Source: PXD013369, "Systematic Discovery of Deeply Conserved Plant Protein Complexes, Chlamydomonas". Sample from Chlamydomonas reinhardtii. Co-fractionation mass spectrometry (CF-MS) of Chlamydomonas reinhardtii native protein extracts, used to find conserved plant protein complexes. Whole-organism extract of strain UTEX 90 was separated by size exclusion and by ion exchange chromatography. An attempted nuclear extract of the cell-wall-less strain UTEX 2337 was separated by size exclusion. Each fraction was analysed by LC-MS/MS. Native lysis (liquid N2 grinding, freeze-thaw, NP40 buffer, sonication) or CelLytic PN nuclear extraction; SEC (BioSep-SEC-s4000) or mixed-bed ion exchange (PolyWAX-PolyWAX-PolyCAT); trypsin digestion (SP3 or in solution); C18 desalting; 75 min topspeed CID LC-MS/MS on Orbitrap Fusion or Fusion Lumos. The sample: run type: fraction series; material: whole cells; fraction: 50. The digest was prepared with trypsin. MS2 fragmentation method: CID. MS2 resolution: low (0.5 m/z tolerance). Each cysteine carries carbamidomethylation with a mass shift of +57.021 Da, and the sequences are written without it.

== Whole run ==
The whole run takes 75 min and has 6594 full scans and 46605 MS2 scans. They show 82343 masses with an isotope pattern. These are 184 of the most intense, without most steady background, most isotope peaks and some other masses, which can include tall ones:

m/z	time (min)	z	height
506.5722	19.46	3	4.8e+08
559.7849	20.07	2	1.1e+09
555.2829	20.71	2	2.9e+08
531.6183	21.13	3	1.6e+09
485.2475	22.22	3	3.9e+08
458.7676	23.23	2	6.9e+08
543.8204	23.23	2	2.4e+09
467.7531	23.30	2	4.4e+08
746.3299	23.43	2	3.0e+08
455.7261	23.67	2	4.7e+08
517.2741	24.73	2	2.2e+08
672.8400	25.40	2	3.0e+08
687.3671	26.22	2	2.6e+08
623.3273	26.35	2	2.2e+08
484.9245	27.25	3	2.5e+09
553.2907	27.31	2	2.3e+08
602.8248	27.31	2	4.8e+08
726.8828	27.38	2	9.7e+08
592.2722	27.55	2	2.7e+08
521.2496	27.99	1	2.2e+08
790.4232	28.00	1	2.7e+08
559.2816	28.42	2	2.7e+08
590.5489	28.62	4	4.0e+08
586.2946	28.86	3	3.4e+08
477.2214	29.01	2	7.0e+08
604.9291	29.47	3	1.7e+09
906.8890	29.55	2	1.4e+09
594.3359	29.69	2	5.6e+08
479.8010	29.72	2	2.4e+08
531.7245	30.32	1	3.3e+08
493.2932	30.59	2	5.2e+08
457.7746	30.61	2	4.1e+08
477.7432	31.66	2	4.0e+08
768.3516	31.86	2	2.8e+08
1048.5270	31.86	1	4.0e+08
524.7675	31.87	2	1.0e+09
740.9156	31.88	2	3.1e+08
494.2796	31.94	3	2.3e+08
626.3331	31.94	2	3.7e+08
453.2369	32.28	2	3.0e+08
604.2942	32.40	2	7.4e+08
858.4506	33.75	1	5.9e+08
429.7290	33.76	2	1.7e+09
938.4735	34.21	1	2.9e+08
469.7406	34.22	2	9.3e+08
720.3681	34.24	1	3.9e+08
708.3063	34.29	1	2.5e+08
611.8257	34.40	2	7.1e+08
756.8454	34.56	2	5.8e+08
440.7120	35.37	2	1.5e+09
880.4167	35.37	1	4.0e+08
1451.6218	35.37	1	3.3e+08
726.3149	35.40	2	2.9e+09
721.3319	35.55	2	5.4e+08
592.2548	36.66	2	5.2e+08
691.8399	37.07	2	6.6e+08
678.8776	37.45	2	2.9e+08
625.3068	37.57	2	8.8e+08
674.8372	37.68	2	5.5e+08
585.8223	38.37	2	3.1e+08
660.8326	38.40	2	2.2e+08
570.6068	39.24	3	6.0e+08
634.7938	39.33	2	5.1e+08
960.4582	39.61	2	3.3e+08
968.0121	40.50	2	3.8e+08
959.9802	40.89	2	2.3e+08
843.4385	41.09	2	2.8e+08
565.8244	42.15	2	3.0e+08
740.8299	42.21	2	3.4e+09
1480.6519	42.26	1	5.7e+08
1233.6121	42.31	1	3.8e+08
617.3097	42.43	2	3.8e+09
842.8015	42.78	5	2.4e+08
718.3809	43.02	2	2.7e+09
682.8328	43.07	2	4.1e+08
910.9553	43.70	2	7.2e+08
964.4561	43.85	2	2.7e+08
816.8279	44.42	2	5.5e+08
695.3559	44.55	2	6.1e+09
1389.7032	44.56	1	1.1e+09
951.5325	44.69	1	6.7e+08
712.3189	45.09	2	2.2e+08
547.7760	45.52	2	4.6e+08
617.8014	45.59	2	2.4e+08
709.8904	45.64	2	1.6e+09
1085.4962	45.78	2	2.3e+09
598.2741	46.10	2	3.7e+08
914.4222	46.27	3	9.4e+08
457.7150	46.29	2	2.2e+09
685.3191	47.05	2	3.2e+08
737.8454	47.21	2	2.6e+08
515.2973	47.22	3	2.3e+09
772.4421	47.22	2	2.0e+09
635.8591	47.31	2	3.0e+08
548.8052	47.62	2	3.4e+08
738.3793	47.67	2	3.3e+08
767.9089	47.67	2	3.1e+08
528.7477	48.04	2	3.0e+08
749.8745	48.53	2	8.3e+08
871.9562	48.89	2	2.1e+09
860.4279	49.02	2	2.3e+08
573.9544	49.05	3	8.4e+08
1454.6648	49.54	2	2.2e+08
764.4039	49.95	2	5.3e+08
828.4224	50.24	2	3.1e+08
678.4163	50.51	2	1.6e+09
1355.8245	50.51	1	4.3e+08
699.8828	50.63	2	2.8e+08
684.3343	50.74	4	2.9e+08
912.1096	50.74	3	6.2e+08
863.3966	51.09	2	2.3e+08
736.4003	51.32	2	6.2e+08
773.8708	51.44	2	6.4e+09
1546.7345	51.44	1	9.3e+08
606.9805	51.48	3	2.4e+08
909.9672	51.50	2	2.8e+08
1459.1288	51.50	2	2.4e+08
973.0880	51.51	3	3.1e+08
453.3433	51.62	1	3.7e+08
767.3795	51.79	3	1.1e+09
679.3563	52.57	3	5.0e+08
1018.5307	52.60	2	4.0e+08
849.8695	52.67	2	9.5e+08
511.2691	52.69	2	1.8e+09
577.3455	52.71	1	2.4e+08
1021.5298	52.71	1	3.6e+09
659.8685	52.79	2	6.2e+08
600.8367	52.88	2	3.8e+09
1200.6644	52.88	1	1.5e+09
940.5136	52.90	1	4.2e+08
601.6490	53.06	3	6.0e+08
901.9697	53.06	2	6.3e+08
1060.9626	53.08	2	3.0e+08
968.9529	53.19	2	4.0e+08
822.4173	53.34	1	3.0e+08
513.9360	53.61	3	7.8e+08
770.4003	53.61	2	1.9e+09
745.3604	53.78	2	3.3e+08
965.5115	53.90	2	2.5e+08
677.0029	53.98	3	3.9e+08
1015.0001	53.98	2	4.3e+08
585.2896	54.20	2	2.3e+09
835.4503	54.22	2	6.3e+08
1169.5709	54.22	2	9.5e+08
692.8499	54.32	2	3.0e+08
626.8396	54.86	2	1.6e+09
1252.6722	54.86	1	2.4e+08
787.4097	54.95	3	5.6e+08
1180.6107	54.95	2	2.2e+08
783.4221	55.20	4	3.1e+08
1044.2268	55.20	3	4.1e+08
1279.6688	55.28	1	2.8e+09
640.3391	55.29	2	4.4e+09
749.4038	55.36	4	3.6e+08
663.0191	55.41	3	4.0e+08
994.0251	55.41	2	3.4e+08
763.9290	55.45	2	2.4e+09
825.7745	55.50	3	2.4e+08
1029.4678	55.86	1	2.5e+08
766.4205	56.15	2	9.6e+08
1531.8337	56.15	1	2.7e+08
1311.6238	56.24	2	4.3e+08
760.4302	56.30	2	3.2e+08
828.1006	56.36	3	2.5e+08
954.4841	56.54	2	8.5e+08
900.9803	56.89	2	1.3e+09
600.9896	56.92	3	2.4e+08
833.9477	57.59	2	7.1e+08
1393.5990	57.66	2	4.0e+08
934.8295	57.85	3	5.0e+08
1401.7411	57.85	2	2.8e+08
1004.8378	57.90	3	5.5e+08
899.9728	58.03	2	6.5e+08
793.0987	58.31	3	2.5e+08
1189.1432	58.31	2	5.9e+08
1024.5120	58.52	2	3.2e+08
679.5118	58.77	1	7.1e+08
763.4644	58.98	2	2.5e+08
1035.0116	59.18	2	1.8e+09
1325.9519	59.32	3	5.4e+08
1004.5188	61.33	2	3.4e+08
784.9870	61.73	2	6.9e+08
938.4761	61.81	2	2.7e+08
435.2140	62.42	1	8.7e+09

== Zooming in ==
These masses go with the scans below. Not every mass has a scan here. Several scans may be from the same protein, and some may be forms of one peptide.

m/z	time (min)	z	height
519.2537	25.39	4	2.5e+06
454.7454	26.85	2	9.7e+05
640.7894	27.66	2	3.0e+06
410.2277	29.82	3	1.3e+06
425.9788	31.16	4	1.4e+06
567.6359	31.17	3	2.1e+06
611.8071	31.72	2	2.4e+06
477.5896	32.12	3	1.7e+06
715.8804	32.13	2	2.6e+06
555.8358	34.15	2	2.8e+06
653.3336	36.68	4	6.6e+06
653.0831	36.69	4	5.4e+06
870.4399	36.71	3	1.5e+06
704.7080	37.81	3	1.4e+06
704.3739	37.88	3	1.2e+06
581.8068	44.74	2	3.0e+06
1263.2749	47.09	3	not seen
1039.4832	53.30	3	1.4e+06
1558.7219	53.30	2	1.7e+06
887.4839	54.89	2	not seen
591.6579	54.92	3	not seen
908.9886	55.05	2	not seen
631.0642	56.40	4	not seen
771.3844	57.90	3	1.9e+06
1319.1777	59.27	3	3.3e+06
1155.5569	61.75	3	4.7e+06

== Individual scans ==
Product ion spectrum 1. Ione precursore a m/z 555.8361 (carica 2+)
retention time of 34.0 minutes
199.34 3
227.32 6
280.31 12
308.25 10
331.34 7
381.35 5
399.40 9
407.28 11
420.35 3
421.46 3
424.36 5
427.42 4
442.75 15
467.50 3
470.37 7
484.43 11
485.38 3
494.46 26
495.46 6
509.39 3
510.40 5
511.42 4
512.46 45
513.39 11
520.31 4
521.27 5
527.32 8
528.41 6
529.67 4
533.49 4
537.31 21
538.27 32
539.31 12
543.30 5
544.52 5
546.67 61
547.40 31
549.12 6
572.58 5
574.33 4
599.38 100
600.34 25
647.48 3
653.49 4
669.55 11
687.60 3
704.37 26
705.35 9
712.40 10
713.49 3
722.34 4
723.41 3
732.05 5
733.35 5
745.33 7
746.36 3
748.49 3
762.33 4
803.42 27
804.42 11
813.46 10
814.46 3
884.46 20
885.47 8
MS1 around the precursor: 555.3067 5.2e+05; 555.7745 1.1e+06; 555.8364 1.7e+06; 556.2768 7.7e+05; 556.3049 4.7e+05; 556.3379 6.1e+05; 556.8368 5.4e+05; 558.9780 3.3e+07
Peptide matches: {"LLATLPAAQGR": "fairly high"}
Source protein: EF-hand domain-containing protein (CHLRE_13g562800v5, A0A2K3CZ36)
Peak labels: b2 (227.32), b3-H2O (280.31), b4-H2O (381.35), b4 (399.40), y8(2+) (407.28), y9(2+) (442.75), b5 (512.46), b5 iso1 (513.39), parent-H2O(2+) (546.67), y6 (599.38), y6 iso1 (600.34), y7 (712.40), y7 iso1 (713.49), y8 (813.46), y8 iso1 (814.46), y9 (884.46), y9 iso1 (885.47)

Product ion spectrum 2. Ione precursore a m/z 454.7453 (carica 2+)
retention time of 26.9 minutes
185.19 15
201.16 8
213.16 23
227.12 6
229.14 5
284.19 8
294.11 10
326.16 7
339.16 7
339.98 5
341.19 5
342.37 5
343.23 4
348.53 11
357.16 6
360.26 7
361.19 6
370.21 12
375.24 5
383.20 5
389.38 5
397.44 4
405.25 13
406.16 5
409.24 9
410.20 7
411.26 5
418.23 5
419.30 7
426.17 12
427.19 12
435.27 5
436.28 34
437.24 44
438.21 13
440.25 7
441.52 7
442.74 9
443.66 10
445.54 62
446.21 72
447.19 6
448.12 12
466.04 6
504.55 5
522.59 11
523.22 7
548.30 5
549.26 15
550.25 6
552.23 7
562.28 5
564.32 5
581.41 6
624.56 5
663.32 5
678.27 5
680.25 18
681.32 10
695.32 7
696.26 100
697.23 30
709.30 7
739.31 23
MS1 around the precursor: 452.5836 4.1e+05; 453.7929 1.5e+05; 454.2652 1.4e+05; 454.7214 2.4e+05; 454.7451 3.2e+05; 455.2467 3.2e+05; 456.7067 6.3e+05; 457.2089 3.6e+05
Peptide matches: {"LVFTSADR": "high"}
Source protein: EF-hand domain-containing protein (CHLRE_13g562800v5, A0A2K3CZ36)
Peak labels: a2 (185.19), b2 (213.16), b3 (360.26), parent-H2O(2+) (445.54), y4 (448.12), b5 (548.30), y5 (549.26), y5 iso1 (550.25), y6-H2O (678.27), y6 (696.26), y6 iso1 (697.23)

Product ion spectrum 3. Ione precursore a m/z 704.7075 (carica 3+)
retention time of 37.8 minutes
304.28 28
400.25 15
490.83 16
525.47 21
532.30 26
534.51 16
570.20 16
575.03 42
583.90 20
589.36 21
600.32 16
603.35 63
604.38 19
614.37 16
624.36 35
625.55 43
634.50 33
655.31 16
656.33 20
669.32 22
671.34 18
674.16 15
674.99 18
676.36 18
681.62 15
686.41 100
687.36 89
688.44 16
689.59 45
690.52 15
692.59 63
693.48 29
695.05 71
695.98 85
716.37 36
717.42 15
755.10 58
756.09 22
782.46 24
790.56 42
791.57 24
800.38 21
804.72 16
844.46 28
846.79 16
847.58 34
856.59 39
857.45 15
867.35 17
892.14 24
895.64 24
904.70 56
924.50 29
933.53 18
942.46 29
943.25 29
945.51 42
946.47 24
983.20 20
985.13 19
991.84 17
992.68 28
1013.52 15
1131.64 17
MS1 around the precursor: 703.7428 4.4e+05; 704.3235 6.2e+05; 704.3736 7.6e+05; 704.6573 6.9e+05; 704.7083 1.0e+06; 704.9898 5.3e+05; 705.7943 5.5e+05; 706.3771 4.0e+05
Peptide matches: {"KVGDLTGHTASVTQIALDER via the M+1 peak": "high"}
Source protein: EF-hand domain-containing protein (CHLRE_13g562800v5, A0A2K3CZ36)
Peak labels: y2 (304.28), b4 (400.25), b10(2+) (490.83), b11-H2O(2+) (525.47), y4 (532.30), b11(2+) (534.51), b12-H2O(2+) (575.03), b12(2+) (583.90), y5 (603.35), y5 iso1 (604.38), b6 (614.37), b13-H2O(2+) (625.55), b13(2+) (634.50), b7 (671.34), b14-H2O(2+) (689.59), y6 (716.37), y6 iso1 (717.42), b15(2+) (755.10), b16(2+) (790.56), y15(2+) (800.38), y7 (844.46), y16(2+) (856.59), b18-H2O(2+) (895.64), b18(2+) (904.70), y18(2+) (942.46), y8 (945.51), y8 iso1 (946.47), y10 (1131.64)

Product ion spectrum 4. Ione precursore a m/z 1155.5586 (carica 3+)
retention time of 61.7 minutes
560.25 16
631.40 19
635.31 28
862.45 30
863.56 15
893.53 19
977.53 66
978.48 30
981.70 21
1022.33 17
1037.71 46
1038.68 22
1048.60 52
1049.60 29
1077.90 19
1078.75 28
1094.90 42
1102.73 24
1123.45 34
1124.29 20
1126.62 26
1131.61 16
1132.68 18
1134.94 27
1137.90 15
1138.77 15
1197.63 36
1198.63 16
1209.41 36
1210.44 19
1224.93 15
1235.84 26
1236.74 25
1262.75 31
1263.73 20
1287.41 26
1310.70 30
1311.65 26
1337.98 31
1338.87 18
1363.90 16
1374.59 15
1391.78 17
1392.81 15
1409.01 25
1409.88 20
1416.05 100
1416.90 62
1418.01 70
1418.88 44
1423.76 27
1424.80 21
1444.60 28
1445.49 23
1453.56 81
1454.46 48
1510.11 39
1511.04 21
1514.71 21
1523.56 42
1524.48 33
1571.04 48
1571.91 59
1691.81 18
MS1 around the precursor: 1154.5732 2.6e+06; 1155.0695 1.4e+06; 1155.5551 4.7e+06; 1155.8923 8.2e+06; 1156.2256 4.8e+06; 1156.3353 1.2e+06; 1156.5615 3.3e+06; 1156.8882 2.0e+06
Peptide matches: {"[Acetyl]-STSELACTYAALILHDDGLEITADNINTICK": "high"}
Source protein: Large ribosomal subunit protein P1 (P29763)
Peak labels: b5 (560.25), b6 (631.40), y5 (635.31), y7 (862.45), y7 iso1 (863.56), y8 (977.53), y8 iso1 (978.48), b19(2+) (1037.71), y9 (1048.60), y9 iso1 (1049.60), b10 (1126.62), y10-H2O (1131.61), y10-NH3 (1132.68), y20(2+) (1134.94), b11 (1197.63), b11 iso1 (1198.63), b22(2+) (1209.41), b23-H2O(2+) (1235.84), y11 (1262.75), y11 iso1 (1263.73), y23(2+) (1287.41), b12 (1310.70), b12 iso1 (1311.65), y24(2+) (1337.98), y12 (1391.78), y12 iso1 (1392.81), b26(2+) (1416.05), y25(2+) (1418.01), b13 (1423.76), b13 iso1 (1424.80), y26(2+) (1453.56), y27(2+) (1510.11), b28(2+) (1523.56), b29-H2O(2+) (1571.04)

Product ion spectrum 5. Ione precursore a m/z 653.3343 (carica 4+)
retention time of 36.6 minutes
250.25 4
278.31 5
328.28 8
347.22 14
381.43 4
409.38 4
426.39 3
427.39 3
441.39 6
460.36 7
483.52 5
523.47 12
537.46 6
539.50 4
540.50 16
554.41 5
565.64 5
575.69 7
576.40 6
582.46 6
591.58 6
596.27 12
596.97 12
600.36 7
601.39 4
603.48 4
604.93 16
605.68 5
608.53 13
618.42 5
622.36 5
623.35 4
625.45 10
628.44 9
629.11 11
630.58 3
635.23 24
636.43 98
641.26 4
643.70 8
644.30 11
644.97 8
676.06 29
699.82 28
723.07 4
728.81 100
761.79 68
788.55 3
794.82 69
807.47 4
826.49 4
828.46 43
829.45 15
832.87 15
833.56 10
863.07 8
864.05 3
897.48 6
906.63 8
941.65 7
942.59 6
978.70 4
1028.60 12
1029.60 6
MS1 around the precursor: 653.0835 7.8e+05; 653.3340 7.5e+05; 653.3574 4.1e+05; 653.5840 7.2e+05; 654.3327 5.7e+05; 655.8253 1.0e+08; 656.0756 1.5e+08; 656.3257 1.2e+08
Peptide matches: {"LDVVSAAAASPEHDHLVAGDTAGHLR via the M+1 peak": "high"}
Source protein: EF-hand domain-containing protein (CHLRE_13g562800v5, A0A2K3CZ36)
Peak labels: b3 (328.28), y17(3+) (604.93), y18(3+) or a7 (628.44), y6-H2O (636.43), y20(3+) (676.06), y22(3+) (728.81), y23(3+) (761.79), y24(3+) (794.82), b16(2+) (807.47), y8 (826.49), y25(3+) (832.87), y16(2+) (863.07), y9 (897.48), y17(2+) (906.63)

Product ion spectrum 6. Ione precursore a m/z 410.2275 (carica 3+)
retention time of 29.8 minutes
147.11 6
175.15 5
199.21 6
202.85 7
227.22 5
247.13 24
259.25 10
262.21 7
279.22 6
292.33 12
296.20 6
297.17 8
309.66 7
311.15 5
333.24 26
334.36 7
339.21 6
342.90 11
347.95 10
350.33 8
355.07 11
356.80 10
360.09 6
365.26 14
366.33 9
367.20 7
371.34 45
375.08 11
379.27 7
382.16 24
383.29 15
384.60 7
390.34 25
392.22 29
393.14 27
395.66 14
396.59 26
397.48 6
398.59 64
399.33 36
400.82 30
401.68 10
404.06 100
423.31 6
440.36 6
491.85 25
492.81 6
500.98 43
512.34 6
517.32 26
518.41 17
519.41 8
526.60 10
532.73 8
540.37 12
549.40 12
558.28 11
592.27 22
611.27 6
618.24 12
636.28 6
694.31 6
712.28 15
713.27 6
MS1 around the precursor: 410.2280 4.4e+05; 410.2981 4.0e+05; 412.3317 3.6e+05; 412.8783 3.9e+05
Peptide matches: {"LNHVFTLAADK": "high"}
Source protein: EF-hand domain-containing protein (CHLRE_13g562800v5, A0A2K3CZ36)
Peak labels: y1 (147.11), y5(2+) (259.25), y2 (262.21), y6(2+) (309.66), y3 (333.24), b6(2+) (356.80), b3 (365.26), y4 (404.06), y9(2+) (500.98), y5 (517.32), y10(2+) (558.28), b5 (611.27), y6 (618.24), b6-H2O (694.31), b6 (712.28), b6 iso1 (713.27)

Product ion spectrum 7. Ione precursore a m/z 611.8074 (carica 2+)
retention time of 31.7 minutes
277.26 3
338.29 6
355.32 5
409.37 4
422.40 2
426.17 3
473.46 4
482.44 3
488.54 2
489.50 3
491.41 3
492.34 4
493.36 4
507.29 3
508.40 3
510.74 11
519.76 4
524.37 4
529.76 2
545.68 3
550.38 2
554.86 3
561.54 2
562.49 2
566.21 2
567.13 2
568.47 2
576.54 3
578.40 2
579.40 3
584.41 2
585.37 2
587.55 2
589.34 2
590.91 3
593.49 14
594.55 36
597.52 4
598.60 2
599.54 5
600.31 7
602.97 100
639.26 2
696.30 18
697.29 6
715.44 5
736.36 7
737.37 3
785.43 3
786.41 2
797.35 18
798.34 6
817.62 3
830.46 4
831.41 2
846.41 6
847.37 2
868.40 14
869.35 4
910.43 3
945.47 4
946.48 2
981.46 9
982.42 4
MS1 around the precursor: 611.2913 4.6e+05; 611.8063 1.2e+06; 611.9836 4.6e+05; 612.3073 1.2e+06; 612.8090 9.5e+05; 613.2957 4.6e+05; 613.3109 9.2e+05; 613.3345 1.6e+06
Peptide matches: {"QLLATGDYEGR": "high"}
Source protein: EF-hand domain-containing protein (CHLRE_13g562800v5, A0A2K3CZ36)
Peak labels: b3-NH3 (338.29), b3 (355.32), y4 (524.37), b6 (584.41), parent-H2O(2+) (602.97), y5 (639.26), y6 (696.30), y6 iso1 (697.29), y7 (797.35), y7 iso1 (798.34), y8 (868.40), y8 iso1 (869.35), y9 (981.46), y9 iso1 (982.42)

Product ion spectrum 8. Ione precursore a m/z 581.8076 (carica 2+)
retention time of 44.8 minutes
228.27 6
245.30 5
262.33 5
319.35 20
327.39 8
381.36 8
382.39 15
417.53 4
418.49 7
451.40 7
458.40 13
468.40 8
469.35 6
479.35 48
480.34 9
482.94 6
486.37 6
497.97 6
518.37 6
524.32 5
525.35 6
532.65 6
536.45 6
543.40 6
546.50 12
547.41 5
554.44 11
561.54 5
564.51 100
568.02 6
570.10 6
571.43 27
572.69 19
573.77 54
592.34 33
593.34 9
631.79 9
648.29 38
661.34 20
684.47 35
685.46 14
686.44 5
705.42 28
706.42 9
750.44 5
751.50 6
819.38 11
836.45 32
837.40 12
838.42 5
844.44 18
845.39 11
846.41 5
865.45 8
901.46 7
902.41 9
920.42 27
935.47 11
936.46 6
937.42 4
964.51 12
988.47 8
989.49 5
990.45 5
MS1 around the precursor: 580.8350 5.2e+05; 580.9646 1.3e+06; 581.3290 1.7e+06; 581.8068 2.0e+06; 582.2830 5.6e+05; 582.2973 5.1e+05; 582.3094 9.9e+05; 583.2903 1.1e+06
Peptide matches: {"GAVVMLLCGSR": "high"}
Source protein: EF-hand domain-containing protein (CHLRE_13g562800v5, A0A2K3CZ36)
Peak labels: b3 (228.27), y2-NH3 (245.30), y2 (262.33), y3 (319.35), b4 (327.39), b5 (458.40), y8(2+) (468.40), y4 (479.35), y4 iso1 (480.34), a6 (543.40), b6 (571.43), parent-H2O(2+) (572.69), parent-NH3(2+) (573.77), y5 (592.34), y5 iso1 (593.34), b7 (684.47), b7 iso1 (685.46), y6 (705.42), y6 iso1 (706.42), y7-NH3 (819.38), y7 (836.45), y7 iso1 (837.40), b8 (844.44), b8 iso1 (845.39), b9 (901.46), y8 (935.47), y8 iso1 (936.46), b10 (988.47), b10 iso1 (989.49)

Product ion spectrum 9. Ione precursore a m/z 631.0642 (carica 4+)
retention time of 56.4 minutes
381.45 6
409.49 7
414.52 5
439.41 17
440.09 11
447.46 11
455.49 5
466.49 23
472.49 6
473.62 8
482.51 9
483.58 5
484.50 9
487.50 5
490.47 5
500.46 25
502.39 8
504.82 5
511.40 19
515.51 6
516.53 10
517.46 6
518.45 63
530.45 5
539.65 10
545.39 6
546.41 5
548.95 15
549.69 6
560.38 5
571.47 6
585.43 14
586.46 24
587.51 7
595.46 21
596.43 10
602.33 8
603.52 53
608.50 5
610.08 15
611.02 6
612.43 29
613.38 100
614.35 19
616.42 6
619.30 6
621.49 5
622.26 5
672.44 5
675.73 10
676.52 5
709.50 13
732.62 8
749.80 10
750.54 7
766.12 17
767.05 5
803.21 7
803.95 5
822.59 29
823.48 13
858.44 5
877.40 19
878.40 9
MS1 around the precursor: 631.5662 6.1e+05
Peptide matches: none found

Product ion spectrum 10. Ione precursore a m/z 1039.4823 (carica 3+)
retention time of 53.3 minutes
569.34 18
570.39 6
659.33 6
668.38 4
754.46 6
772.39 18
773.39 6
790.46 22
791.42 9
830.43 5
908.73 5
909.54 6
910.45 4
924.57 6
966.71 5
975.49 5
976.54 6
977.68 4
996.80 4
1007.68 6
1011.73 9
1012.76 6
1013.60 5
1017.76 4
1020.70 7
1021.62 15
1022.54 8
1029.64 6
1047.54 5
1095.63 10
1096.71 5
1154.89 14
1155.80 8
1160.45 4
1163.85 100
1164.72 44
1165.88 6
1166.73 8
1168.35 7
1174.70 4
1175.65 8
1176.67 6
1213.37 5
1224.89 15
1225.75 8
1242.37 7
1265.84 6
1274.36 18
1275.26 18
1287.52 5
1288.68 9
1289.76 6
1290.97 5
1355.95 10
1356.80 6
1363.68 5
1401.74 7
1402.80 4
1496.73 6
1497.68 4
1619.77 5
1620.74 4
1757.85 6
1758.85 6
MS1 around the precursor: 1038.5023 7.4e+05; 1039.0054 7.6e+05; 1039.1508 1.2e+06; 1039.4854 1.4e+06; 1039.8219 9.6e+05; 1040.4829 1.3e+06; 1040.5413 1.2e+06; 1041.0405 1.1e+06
Peptide matches: {"ISASGSMGVPQCMTLVTN[Deamidated]DAGEQLVYGDSK": "low", "ISASGSMGVPQCMTLVTNDAGEQLVYGDSK via the M+1 peak": "very low", "ISASGSMGVPQ[Deamidated]CMTLVTNDAGEQLVYGDSK": "very low", "ISASGSMGVPQCMTLVTNDAGEQ[Deamidated]LVYGDSK": "very low"}
Source protein: EF-hand domain-containing protein (CHLRE_13g562800v5, A0A2K3CZ36), if the peptide is right
Peak labels for the first candidate: y5 (569.34), y5 iso1 (570.39), y6 (668.38), b9-H2O (772.39), b9-H2O iso1 (773.39), b9 (790.46), b9 iso1 (791.42), y8 (909.54), y8 iso1 (910.45), b20(2+) (1011.73), y9-NH3 (1021.62), y9-NH3 iso1 (1022.54), y10 (1095.63), y10 iso1 (1096.71), y21(2+) (1163.85), y11 (1166.73), b12 (1175.65), b12 iso1 (1176.67), b24(2+) (1224.89), y23(2+) (1242.37), b13-H2O (1288.68), b13-H2O iso1 (1289.76), b26(2+) (1355.95), b16 (1619.77), b16 iso1 (1620.74)

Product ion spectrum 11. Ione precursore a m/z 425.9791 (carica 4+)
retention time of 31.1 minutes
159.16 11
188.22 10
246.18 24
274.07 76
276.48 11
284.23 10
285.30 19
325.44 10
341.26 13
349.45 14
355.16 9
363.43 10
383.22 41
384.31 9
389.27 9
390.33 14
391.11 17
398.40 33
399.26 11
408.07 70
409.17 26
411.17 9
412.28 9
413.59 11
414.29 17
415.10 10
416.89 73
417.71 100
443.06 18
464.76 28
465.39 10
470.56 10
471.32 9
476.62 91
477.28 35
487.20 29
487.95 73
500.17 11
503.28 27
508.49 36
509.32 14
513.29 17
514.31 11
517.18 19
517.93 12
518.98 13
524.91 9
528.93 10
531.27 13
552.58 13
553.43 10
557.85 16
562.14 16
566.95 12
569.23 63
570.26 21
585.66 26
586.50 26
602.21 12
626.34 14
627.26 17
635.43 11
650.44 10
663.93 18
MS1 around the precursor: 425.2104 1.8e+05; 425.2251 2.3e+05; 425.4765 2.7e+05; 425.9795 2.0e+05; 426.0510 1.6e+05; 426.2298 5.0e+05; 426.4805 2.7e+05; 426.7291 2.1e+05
Peptide matches: {"CLTGVNKPYVWVHK": "high"}
Source protein: EF-hand domain-containing protein (CHLRE_13g562800v5, A0A2K3CZ36)
Peak labels: W immonium (159.16), b2 (274.07), y2 (284.23), y3 (383.22), y3 iso1 (384.31), y7(2+) (464.76), y12(3+) (476.62), b9(2+) (517.18), y8(2+) (528.93), b5 (531.27), b10(2+) (566.95), y4 (569.23), y4 iso1 (570.26), y10(2+) (635.43), y11(2+) (663.93)

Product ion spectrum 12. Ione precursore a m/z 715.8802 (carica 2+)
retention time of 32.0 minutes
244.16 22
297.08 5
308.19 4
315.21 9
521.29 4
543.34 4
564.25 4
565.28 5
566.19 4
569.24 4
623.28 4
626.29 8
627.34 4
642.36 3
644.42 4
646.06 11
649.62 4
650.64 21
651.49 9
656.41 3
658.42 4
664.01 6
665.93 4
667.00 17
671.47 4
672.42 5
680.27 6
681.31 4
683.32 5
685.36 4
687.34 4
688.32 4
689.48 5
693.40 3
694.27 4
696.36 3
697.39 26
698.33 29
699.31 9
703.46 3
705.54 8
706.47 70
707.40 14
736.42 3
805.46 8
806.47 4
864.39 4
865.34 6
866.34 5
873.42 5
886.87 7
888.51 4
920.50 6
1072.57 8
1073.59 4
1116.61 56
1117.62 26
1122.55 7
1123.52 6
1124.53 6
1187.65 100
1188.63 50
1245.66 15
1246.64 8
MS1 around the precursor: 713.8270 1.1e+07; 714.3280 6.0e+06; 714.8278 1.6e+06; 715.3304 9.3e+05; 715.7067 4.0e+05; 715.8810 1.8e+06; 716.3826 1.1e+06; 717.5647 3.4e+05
Peptide matches: {"GKEPVDVYAIDPK": "high"}
Source protein: Uncharacterized protein (CHLRE_08g378601v5, A0A2K3DHV9)
Peak labels: y2 (244.16), b3-H2O (297.08), b3 (315.21), y5 (543.34), b6 (626.29), b6 iso1 (627.34), y6-H2O (688.32), a7 (697.39), y6 (706.47), y7 (805.46), y7 iso1 (806.47), b8 (888.51), y8 (920.50), b10 (1072.57), b10 iso1 (1073.59), y10 (1116.61), y10 iso1 (1117.62), b11 (1187.65), b11 iso1 (1188.63), y11 (1245.66), y11 iso1 (1246.64)

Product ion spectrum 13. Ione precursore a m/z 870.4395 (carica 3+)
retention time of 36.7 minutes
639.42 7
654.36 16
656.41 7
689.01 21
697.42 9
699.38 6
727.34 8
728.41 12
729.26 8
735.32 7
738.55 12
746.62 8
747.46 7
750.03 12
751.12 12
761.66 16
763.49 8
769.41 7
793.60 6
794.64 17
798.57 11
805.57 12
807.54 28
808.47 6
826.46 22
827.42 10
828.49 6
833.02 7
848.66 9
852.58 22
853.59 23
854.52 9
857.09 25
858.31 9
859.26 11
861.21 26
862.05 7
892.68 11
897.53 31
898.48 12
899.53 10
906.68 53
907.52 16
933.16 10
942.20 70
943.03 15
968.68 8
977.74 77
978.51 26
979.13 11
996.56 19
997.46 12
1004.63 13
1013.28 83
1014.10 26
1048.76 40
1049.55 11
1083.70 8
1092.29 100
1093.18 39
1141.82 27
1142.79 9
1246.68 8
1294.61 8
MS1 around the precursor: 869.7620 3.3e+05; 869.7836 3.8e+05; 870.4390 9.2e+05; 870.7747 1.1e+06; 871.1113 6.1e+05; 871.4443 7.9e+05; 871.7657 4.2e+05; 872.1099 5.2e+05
Peptide matches: {"LDVVSAAAASPEHDHLVAGDTAGHLR": "high"}
Source protein: EF-hand domain-containing protein (CHLRE_13g562800v5, A0A2K3CZ36)
Peak labels: y6 (654.36), b7 (656.41), b8 (727.34), y14(2+) (750.03), y23(3+) (761.66), y7 (769.41), y24(3+) (794.64), b9 or b16-H2O(2+) (798.57), b16(2+) (807.54), y8 (826.46), y8 iso1 (827.42), y25(3+) (833.02), b17(2+) (857.09), b18(2+) (892.68), y9 (897.53), y9 iso1 (898.48), y17(2+) (906.68), y18(2+) (942.20), y19-H2O(2+) (968.68), y19(2+) (977.74), y10 (996.56), y10 iso1 (997.46), y20(2+) (1013.28), y21(2+) (1048.76), y22(2+) (1092.29), y23(2+) (1141.82), y12 (1246.68)

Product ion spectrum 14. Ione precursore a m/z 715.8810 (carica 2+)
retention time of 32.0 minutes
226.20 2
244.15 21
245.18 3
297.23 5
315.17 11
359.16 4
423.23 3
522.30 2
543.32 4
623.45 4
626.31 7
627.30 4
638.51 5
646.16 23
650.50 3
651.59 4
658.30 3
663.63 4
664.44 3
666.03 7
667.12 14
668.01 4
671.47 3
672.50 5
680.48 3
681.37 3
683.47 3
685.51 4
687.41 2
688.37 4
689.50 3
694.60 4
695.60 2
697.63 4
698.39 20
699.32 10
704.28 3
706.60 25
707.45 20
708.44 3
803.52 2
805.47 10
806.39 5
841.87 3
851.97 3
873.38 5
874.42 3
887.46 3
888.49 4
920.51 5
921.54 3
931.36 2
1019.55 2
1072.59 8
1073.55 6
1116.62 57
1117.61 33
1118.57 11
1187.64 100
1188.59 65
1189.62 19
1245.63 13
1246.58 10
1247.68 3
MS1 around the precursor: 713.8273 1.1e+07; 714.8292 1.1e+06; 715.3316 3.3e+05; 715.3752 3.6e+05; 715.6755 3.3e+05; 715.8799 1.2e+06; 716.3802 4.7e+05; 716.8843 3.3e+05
Same precursor as scan 12 and at about the same time. Shared peaks include scan 12's b10, b11, y2, y5, y7, y8, y10 and y11.
Peptide matches: {"GKEPVDVYAIDPK": "high"}
Source protein: Uncharacterized protein (CHLRE_08g378601v5, A0A2K3DHV9)
Peak labels: y2-H2O (226.20), y2 (244.15), b3-H2O (297.23), b3 (315.17), y3 (359.16), y5 (543.32), y11(2+) (623.45), b6 (626.31), b6 iso1 (627.30), y12(2+) (687.41), y6-H2O (688.37), y7 (805.47), y7 iso1 (806.39), b8 (888.49), y8 (920.51), y8 iso1 (921.54), y9 (1019.55), b10 (1072.59), b10 iso1 (1073.55), y10 (1116.62), y10 iso1 (1117.61), b11 (1187.64), b11 iso1 (1188.59), y11 (1245.63), y11 iso1 (1246.58)

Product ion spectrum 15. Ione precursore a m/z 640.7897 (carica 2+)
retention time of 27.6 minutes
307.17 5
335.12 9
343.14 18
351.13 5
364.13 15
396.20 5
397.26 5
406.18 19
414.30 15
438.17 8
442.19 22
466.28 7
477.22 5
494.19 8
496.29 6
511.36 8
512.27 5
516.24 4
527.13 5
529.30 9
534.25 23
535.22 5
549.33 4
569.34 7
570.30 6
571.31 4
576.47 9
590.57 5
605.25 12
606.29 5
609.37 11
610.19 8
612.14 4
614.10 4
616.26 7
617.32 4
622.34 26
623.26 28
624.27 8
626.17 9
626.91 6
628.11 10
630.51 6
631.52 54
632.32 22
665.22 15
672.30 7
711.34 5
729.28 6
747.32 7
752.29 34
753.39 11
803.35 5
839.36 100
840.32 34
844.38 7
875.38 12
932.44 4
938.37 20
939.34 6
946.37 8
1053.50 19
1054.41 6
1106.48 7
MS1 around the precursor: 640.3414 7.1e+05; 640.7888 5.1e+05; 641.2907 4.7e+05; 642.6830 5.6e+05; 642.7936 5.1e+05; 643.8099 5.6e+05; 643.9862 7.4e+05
Peptide matches: {"AGVDVSSMQACR": "high"}
Source protein: EF-hand domain-containing protein (CHLRE_13g562800v5, A0A2K3CZ36)
Peak labels: y2 (335.12), b4 (343.14), y3 (406.18), a5 (414.30), b5 (442.19), y4-H2O (516.24), b6 (529.30), y4 (534.25), y4 iso1 (535.22), y11(2+) (605.25), b7 (616.26), parent-H2O(2+) (631.52), y5 (665.22), b8-H2O (729.28), b8 (747.32), y6 (752.29), y6 iso1 (753.39), y7 (839.36), y7 iso1 (840.32), b9 (875.38), y8 (938.37), y8 iso1 (939.34), b10 (946.37), y9 (1053.50), y9 iso1 (1054.41), b11 (1106.48)

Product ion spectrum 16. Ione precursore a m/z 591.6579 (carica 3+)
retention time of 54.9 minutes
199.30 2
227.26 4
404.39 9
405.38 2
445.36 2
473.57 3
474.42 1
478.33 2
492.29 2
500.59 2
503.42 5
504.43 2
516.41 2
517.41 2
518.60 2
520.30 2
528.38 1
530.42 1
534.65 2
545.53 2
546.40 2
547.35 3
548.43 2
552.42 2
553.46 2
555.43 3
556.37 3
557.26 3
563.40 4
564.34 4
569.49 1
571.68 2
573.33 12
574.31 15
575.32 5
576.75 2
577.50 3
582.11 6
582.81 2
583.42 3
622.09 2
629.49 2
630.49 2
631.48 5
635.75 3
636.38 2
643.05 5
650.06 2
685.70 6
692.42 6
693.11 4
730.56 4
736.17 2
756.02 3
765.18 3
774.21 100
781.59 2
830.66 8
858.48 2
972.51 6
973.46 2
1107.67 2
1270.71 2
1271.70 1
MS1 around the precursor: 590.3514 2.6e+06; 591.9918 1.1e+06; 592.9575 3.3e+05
Peptide matches: {"ILYVDFLDKYVTAGR": "high"}
Source protein: EF-hand domain-containing protein (CHLRE_13g562800v5, A0A2K3CZ36)
Peak labels: a2 (199.30), b2 (227.26), y4 (404.39), y4 iso1 (405.38), y5 (503.42), y5 iso1 (504.43), y11(2+) (643.05), b11(2+) (685.70), y12(2+) (692.42), y13(2+) (774.21), y14(2+) (830.66), b10 (1270.71), b10 iso1 (1271.70)

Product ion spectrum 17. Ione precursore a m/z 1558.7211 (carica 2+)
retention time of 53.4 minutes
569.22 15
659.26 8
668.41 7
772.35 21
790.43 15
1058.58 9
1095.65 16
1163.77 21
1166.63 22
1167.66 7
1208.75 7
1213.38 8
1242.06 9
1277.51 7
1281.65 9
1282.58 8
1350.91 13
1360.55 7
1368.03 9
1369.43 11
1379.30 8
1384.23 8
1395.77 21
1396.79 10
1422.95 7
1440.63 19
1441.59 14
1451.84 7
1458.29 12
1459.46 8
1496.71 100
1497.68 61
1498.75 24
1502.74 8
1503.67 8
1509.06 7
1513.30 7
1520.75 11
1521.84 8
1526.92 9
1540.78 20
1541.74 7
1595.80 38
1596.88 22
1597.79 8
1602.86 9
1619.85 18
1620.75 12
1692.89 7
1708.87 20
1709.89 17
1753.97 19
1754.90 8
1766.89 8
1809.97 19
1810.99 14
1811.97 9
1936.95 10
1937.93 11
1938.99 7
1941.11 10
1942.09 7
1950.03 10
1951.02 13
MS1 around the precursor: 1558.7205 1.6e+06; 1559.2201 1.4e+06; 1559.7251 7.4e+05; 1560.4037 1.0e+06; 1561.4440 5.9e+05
Peptide matches: {"ISASGSMGVPQCMTLVTNDAGEQLVYGDSK via the M+1 peak": "fairly high"}
Source protein: EF-hand domain-containing protein (CHLRE_13g562800v5, A0A2K3CZ36)
Peak labels: y5 (569.22), y6 (668.41), b9-H2O (772.35), b9 (790.43), y10 (1095.65), y21(2+) (1163.77), y11 (1166.63), y11 iso1 (1167.66), y22(2+) (1213.38), y12 (1281.65), y12 iso1 (1282.58), y25(2+) (1350.91), y26(2+) (1379.30), y13 (1395.77), y13 iso1 (1396.79), y27(2+) (1422.95), y28(2+) (1458.29), y14 (1496.71), y14 iso1 (1497.68), b15-H2O (1502.74), b15 (1520.75), b15 iso1 (1521.84), y15 (1595.80), y15 iso1 (1596.88), b16-NH3 (1602.86), b16 (1619.85), b16 iso1 (1620.75), a17 (1692.89), y16 (1708.87), y16 iso1 (1709.89), y17 (1809.97), y17 iso1 (1810.99), y18 (1941.11), y18 iso1 (1942.09), b19 (1950.03), b19 iso1 (1951.02)

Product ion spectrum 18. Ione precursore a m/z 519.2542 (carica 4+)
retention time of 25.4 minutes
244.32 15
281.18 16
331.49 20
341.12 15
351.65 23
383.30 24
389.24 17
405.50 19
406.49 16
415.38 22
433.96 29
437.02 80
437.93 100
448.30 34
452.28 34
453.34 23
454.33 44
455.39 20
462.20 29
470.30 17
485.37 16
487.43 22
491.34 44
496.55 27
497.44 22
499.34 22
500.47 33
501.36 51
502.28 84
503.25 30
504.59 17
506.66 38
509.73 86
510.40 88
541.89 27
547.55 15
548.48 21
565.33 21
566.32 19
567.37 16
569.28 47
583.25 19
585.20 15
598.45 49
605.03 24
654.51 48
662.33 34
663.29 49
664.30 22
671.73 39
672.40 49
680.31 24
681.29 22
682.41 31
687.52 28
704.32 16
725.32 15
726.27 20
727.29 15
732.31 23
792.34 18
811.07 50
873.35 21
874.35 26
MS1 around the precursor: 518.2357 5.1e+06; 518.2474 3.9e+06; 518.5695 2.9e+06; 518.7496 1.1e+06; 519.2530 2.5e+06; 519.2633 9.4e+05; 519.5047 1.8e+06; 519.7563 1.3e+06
Peptide matches: {"RPEEAKPNCLFYDAAHR": "high"}
Source protein: EF-hand domain-containing protein (CHLRE_13g562800v5, A0A2K3CZ36)
Peak labels: y3 or b3 (383.30), y4 (454.33), b9(2+) (541.89), y5 (569.28), b5 (583.25), b10(2+) (598.45), b11(2+) (671.73), y11(2+) (682.41), y6 (732.31), b13(2+) (811.07)

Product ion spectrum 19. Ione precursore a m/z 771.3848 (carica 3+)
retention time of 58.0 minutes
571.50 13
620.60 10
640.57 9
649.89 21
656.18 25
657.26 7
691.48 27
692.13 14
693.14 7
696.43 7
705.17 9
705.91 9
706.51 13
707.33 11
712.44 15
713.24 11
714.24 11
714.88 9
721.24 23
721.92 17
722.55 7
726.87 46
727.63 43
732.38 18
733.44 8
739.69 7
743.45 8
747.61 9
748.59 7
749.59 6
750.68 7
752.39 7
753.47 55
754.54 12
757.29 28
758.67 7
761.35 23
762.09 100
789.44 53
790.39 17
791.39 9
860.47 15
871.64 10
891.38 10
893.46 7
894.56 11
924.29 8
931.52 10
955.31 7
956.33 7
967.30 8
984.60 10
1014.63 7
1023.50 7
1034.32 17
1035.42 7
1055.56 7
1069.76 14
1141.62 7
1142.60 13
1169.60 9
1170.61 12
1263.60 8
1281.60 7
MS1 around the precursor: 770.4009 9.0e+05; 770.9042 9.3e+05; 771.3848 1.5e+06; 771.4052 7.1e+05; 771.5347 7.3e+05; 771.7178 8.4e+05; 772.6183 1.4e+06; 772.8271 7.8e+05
Peptide matches: {"DAVGEVGEGAAVLAAAAAGEEEVAR": "fairly high"}
Source protein: EF-hand domain-containing protein (CHLRE_13g562800v5, A0A2K3CZ36)
Peak labels: b14(2+) or y13-H2O(2+) (620.60), b15(2+) (656.18), b16(2+) (691.48), b17(2+) (726.87), y6 (732.38), y6 iso1 (733.44), b18-H2O(2+) (753.47), b8 (757.29), y7 (789.44), y7 iso1 (790.39), y8 (860.47), y19(2+) (871.64), y9 (931.52), b22(2+) or y10-H2O (984.60), b23(2+) (1034.32), b24(2+) (1069.76)

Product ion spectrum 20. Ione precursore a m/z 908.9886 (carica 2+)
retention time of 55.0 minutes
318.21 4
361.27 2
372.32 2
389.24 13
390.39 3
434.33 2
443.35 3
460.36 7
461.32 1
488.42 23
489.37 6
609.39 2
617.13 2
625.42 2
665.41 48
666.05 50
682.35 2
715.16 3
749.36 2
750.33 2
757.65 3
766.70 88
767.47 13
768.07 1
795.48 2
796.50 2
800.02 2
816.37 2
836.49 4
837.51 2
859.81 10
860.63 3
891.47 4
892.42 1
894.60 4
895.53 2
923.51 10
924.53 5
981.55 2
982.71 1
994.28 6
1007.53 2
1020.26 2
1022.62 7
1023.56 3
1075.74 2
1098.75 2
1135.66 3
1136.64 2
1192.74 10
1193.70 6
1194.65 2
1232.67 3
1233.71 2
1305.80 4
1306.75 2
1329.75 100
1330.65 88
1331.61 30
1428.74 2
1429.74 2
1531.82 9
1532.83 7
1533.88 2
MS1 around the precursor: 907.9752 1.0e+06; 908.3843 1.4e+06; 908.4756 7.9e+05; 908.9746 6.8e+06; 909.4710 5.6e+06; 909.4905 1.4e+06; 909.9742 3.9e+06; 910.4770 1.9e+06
Peptide matches: {"WVPEIGLVSSSLDSSIK": "high"}
Source protein: EF-hand domain-containing protein (CHLRE_13g562800v5, A0A2K3CZ36)
Peak labels: y4 (434.33), b5 (625.42), y7 (749.36), y15-H2O(2+) (757.65), y15(2+) (766.70), b7 (795.48), y8 (836.49), y8 iso1 (837.51), b8 (894.60), b8 iso1 (895.53), y9 (923.51), y9 iso1 (924.53), y10 (1022.62), y10 iso1 (1023.56), y11 (1135.66), y11 iso1 (1136.64), y12 (1192.74), y12 iso1 (1193.70), y13 (1305.80), y13 iso1 (1306.75), y15 (1531.82), y15 iso1 (1532.83)

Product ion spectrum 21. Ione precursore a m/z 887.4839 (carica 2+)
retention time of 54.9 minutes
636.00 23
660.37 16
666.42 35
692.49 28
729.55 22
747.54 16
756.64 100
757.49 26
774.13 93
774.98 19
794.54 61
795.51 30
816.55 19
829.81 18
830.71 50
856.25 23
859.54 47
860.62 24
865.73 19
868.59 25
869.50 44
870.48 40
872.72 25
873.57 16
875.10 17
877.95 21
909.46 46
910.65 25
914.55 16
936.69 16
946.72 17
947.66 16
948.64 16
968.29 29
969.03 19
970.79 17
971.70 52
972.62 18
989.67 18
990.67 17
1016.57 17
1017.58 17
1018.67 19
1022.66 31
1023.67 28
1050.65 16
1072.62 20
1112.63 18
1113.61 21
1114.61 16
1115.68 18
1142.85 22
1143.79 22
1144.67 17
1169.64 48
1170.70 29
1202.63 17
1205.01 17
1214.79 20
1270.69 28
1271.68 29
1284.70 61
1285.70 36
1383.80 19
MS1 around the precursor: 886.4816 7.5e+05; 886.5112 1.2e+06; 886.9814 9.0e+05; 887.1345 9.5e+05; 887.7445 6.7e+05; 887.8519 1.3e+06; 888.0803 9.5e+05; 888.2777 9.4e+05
Peptide matches: {"ILYVDFLDKYVTAGR via the M+1 peak": "high"}
Source protein: EF-hand domain-containing protein (CHLRE_13g562800v5, A0A2K3CZ36)
Peak labels: y6 (666.42), y12(2+) (692.49), y13(2+) (774.13), y7 (794.54), y7 iso1 (795.51), y14(2+) (830.71), parent-H2O(2+) (877.95), y8 (909.46), y8 iso1 (910.65), y9 (1022.66), y10 (1169.64), y10 iso1 (1170.70), b10 (1270.69), y11 (1284.70), y11 iso1 (1285.70), y12 (1383.80)

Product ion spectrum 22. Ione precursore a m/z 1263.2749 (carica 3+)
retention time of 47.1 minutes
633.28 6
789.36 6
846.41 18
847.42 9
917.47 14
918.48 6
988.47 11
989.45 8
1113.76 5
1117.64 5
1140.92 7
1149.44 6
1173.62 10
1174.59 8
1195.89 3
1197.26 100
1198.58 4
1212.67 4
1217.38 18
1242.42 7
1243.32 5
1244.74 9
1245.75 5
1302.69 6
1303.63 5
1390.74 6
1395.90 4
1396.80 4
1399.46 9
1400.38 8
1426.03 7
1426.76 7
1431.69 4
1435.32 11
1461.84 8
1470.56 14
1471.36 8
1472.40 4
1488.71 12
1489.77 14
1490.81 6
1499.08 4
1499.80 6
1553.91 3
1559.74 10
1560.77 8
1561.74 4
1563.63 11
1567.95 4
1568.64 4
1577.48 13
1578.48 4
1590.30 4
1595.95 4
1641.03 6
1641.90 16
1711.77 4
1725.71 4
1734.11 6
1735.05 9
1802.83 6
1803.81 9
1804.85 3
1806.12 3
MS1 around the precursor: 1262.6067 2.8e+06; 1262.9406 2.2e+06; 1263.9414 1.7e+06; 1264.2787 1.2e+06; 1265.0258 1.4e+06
Peptide matches: {"KPPLAENAN[Deamidated]LYLASASAAEAGGEAGEEGQAAGGVQGEGSR via the M+2 peak": "low", "KPPLAEN[Deamidated]ANLYLASASAAEAGGEAGEEGQAAGGVQGEGSR via the M+2 peak": "very low", "KPPLAENANLYLASASAAEAGGEAGEEGQAAGGVQGEGSR via the M+3 peak": "very low", "KPPLAENANLYLASASAAEAGGEAGEEGQ[Deamidated]AAGGVQGEGSR via the M+2 peak": "very low"}
A deamidated peptide is hard to tell from a heavier isotope of the unmodified one.
Source protein: EF-hand domain-containing protein (CHLRE_13g562800v5, A0A2K3CZ36)
Peak labels for the first candidate: y6 (633.28), y8 (789.36), y9 (846.41), y9 iso1 (847.42), y10 (917.47), y11 (988.47), y11 iso1 (989.45), y13 (1173.62), y13 iso1 (1174.59), b11 (1212.67), y14 (1302.69), y14 iso1 (1303.63), b29-H2O(2+) (1390.74), b13 (1396.80), b29(2+) (1399.46), y15 (1431.69), b30(2+) (1435.32), b31-H2O(2+) (1461.84), b31(2+) or y16-H2O (1470.56), y16 (1488.71), y17 (1559.74), y17 iso1 (1560.77), b34(2+) (1577.48), b16 (1641.90), y20 (1802.83)

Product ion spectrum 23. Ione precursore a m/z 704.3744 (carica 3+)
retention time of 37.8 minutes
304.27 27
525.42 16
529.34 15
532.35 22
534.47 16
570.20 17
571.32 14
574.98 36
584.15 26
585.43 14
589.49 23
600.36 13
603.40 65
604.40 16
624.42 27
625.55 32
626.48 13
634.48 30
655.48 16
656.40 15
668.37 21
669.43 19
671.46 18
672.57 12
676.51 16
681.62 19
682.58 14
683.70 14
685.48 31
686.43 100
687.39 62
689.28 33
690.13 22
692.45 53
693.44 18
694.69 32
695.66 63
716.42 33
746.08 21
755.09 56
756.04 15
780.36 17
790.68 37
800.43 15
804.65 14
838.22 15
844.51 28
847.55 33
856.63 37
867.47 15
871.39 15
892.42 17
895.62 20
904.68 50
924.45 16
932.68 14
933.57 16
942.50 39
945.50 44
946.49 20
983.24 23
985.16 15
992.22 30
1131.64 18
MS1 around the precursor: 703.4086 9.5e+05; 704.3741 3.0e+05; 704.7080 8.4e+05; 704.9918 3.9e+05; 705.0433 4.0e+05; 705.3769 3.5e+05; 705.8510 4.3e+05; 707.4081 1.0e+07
Peptide matches: {"KVGDLTGHTASVTQIALDER": "high"}
Source protein: EF-hand domain-containing protein (CHLRE_13g562800v5, A0A2K3CZ36)
Peak labels: y2 (304.27), b11-H2O(2+) (525.42), y4 (532.35), b11(2+) (534.47), b12-H2O(2+) (574.98), b12(2+) (584.15), y5 (603.40), y5 iso1 (604.40), b13-H2O(2+) (625.55), b13(2+) (634.48), b7 (671.46), y6 (716.42), b15-H2O(2+) (746.08), b15(2+) (755.09), b16(2+) (790.68), b17-H2O(2+) (838.22), y7 (844.51), y16(2+) (856.63), b18-H2O(2+) (895.62), b18(2+) (904.68), y18(2+) (942.50), y8 (945.50), y8 iso1 (946.49), y19-H2O(2+) (983.24), y19(2+) (992.22), y10 (1131.64)

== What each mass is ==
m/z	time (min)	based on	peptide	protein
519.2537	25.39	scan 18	RPEEAKPNCLFYDAAHR	EF-hand domain-containing protein (A0A2K3CZ36)
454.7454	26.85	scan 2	LVFTSADR	EF-hand domain-containing protein (A0A2K3CZ36)
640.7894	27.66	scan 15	AGVDVSSMQACR	EF-hand domain-containing protein (A0A2K3CZ36)
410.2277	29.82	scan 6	LNHVFTLAADK	EF-hand domain-containing protein (A0A2K3CZ36)
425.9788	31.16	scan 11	CLTGVNKPYVWVHK	EF-hand domain-containing protein (A0A2K3CZ36)
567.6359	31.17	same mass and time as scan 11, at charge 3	CLTGVNKPYVWVHK	EF-hand domain-containing protein (A0A2K3CZ36)
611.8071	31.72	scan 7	QLLATGDYEGR	EF-hand domain-containing protein (A0A2K3CZ36)
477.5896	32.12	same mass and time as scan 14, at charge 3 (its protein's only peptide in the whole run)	GKEPVDVYAIDPK	Uncharacterized protein (A0A2K3DHV9) (rests on one peptide)
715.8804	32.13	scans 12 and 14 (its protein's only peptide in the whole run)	GKEPVDVYAIDPK	Uncharacterized protein (A0A2K3DHV9) (rests on one peptide)
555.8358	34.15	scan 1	LLATLPAAQGR	EF-hand domain-containing protein (A0A2K3CZ36)
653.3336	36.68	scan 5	LDVVSAAAASPEHDHLVAGDTAGHLR via the M+1 peak	EF-hand domain-containing protein (A0A2K3CZ36)
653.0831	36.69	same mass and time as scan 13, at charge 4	LDVVSAAAASPEHDHLVAGDTAGHLR	EF-hand domain-containing protein (A0A2K3CZ36)
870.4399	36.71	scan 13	LDVVSAAAASPEHDHLVAGDTAGHLR	EF-hand domain-containing protein (A0A2K3CZ36)
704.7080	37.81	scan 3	KVGDLTGHTASVTQIALDER via the M+1 peak	EF-hand domain-containing protein (A0A2K3CZ36)
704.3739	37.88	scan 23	KVGDLTGHTASVTQIALDER	EF-hand domain-containing protein (A0A2K3CZ36)
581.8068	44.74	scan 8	GAVVMLLCGSR	EF-hand domain-containing protein (A0A2K3CZ36)
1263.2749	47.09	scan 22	KPPLAENAN[Deamidated]LYLASASAAEAGGEAGEEGQAAGGVQGEGSR via the M+2 peak (uncertain)	EF-hand domain-containing protein (A0A2K3CZ36)
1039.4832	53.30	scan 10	ISASGSMGVPQCMTLVTN[Deamidated]DAGEQLVYGDSK (only a guess)	EF-hand domain-containing protein (A0A2K3CZ36), if the peptide is right
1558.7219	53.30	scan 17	ISASGSMGVPQCMTLVTNDAGEQLVYGDSK via the M+1 peak	EF-hand domain-containing protein (A0A2K3CZ36)
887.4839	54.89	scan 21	ILYVDFLDKYVTAGR via the M+1 peak	EF-hand domain-containing protein (A0A2K3CZ36)
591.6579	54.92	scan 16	ILYVDFLDKYVTAGR	EF-hand domain-containing protein (A0A2K3CZ36)
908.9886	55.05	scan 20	WVPEIGLVSSSLDSSIK	EF-hand domain-containing protein (A0A2K3CZ36)
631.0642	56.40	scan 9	not assigned	-
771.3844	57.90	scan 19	DAVGEVGEGAAVLAAAAAGEEEVAR	EF-hand domain-containing protein (A0A2K3CZ36)
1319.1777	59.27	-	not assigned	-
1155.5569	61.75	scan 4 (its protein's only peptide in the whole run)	[Acetyl]-STSELACTYAALILHDDGLEITADNINTICK	Large ribosomal subunit protein P1 (P29763) (rests on one peptide)

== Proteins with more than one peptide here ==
- Scans 1, 2, 3, 5, 6, 7, 8, 11, 13, 15, 16, 17, 18, 19, 20, 21, 22 and 23: 15 peptides of EF-hand domain-containing protein (CHLRE_13g562800v5, A0A2K3CZ36). These scans cover residues 119-133, 170-177, 195-235, 267-283, 334-364, 387-403, 405-418, 580-590, 722-758, 764-775, 847-886 and 888-912 of its 999 residues. Scan 10 may belong here too.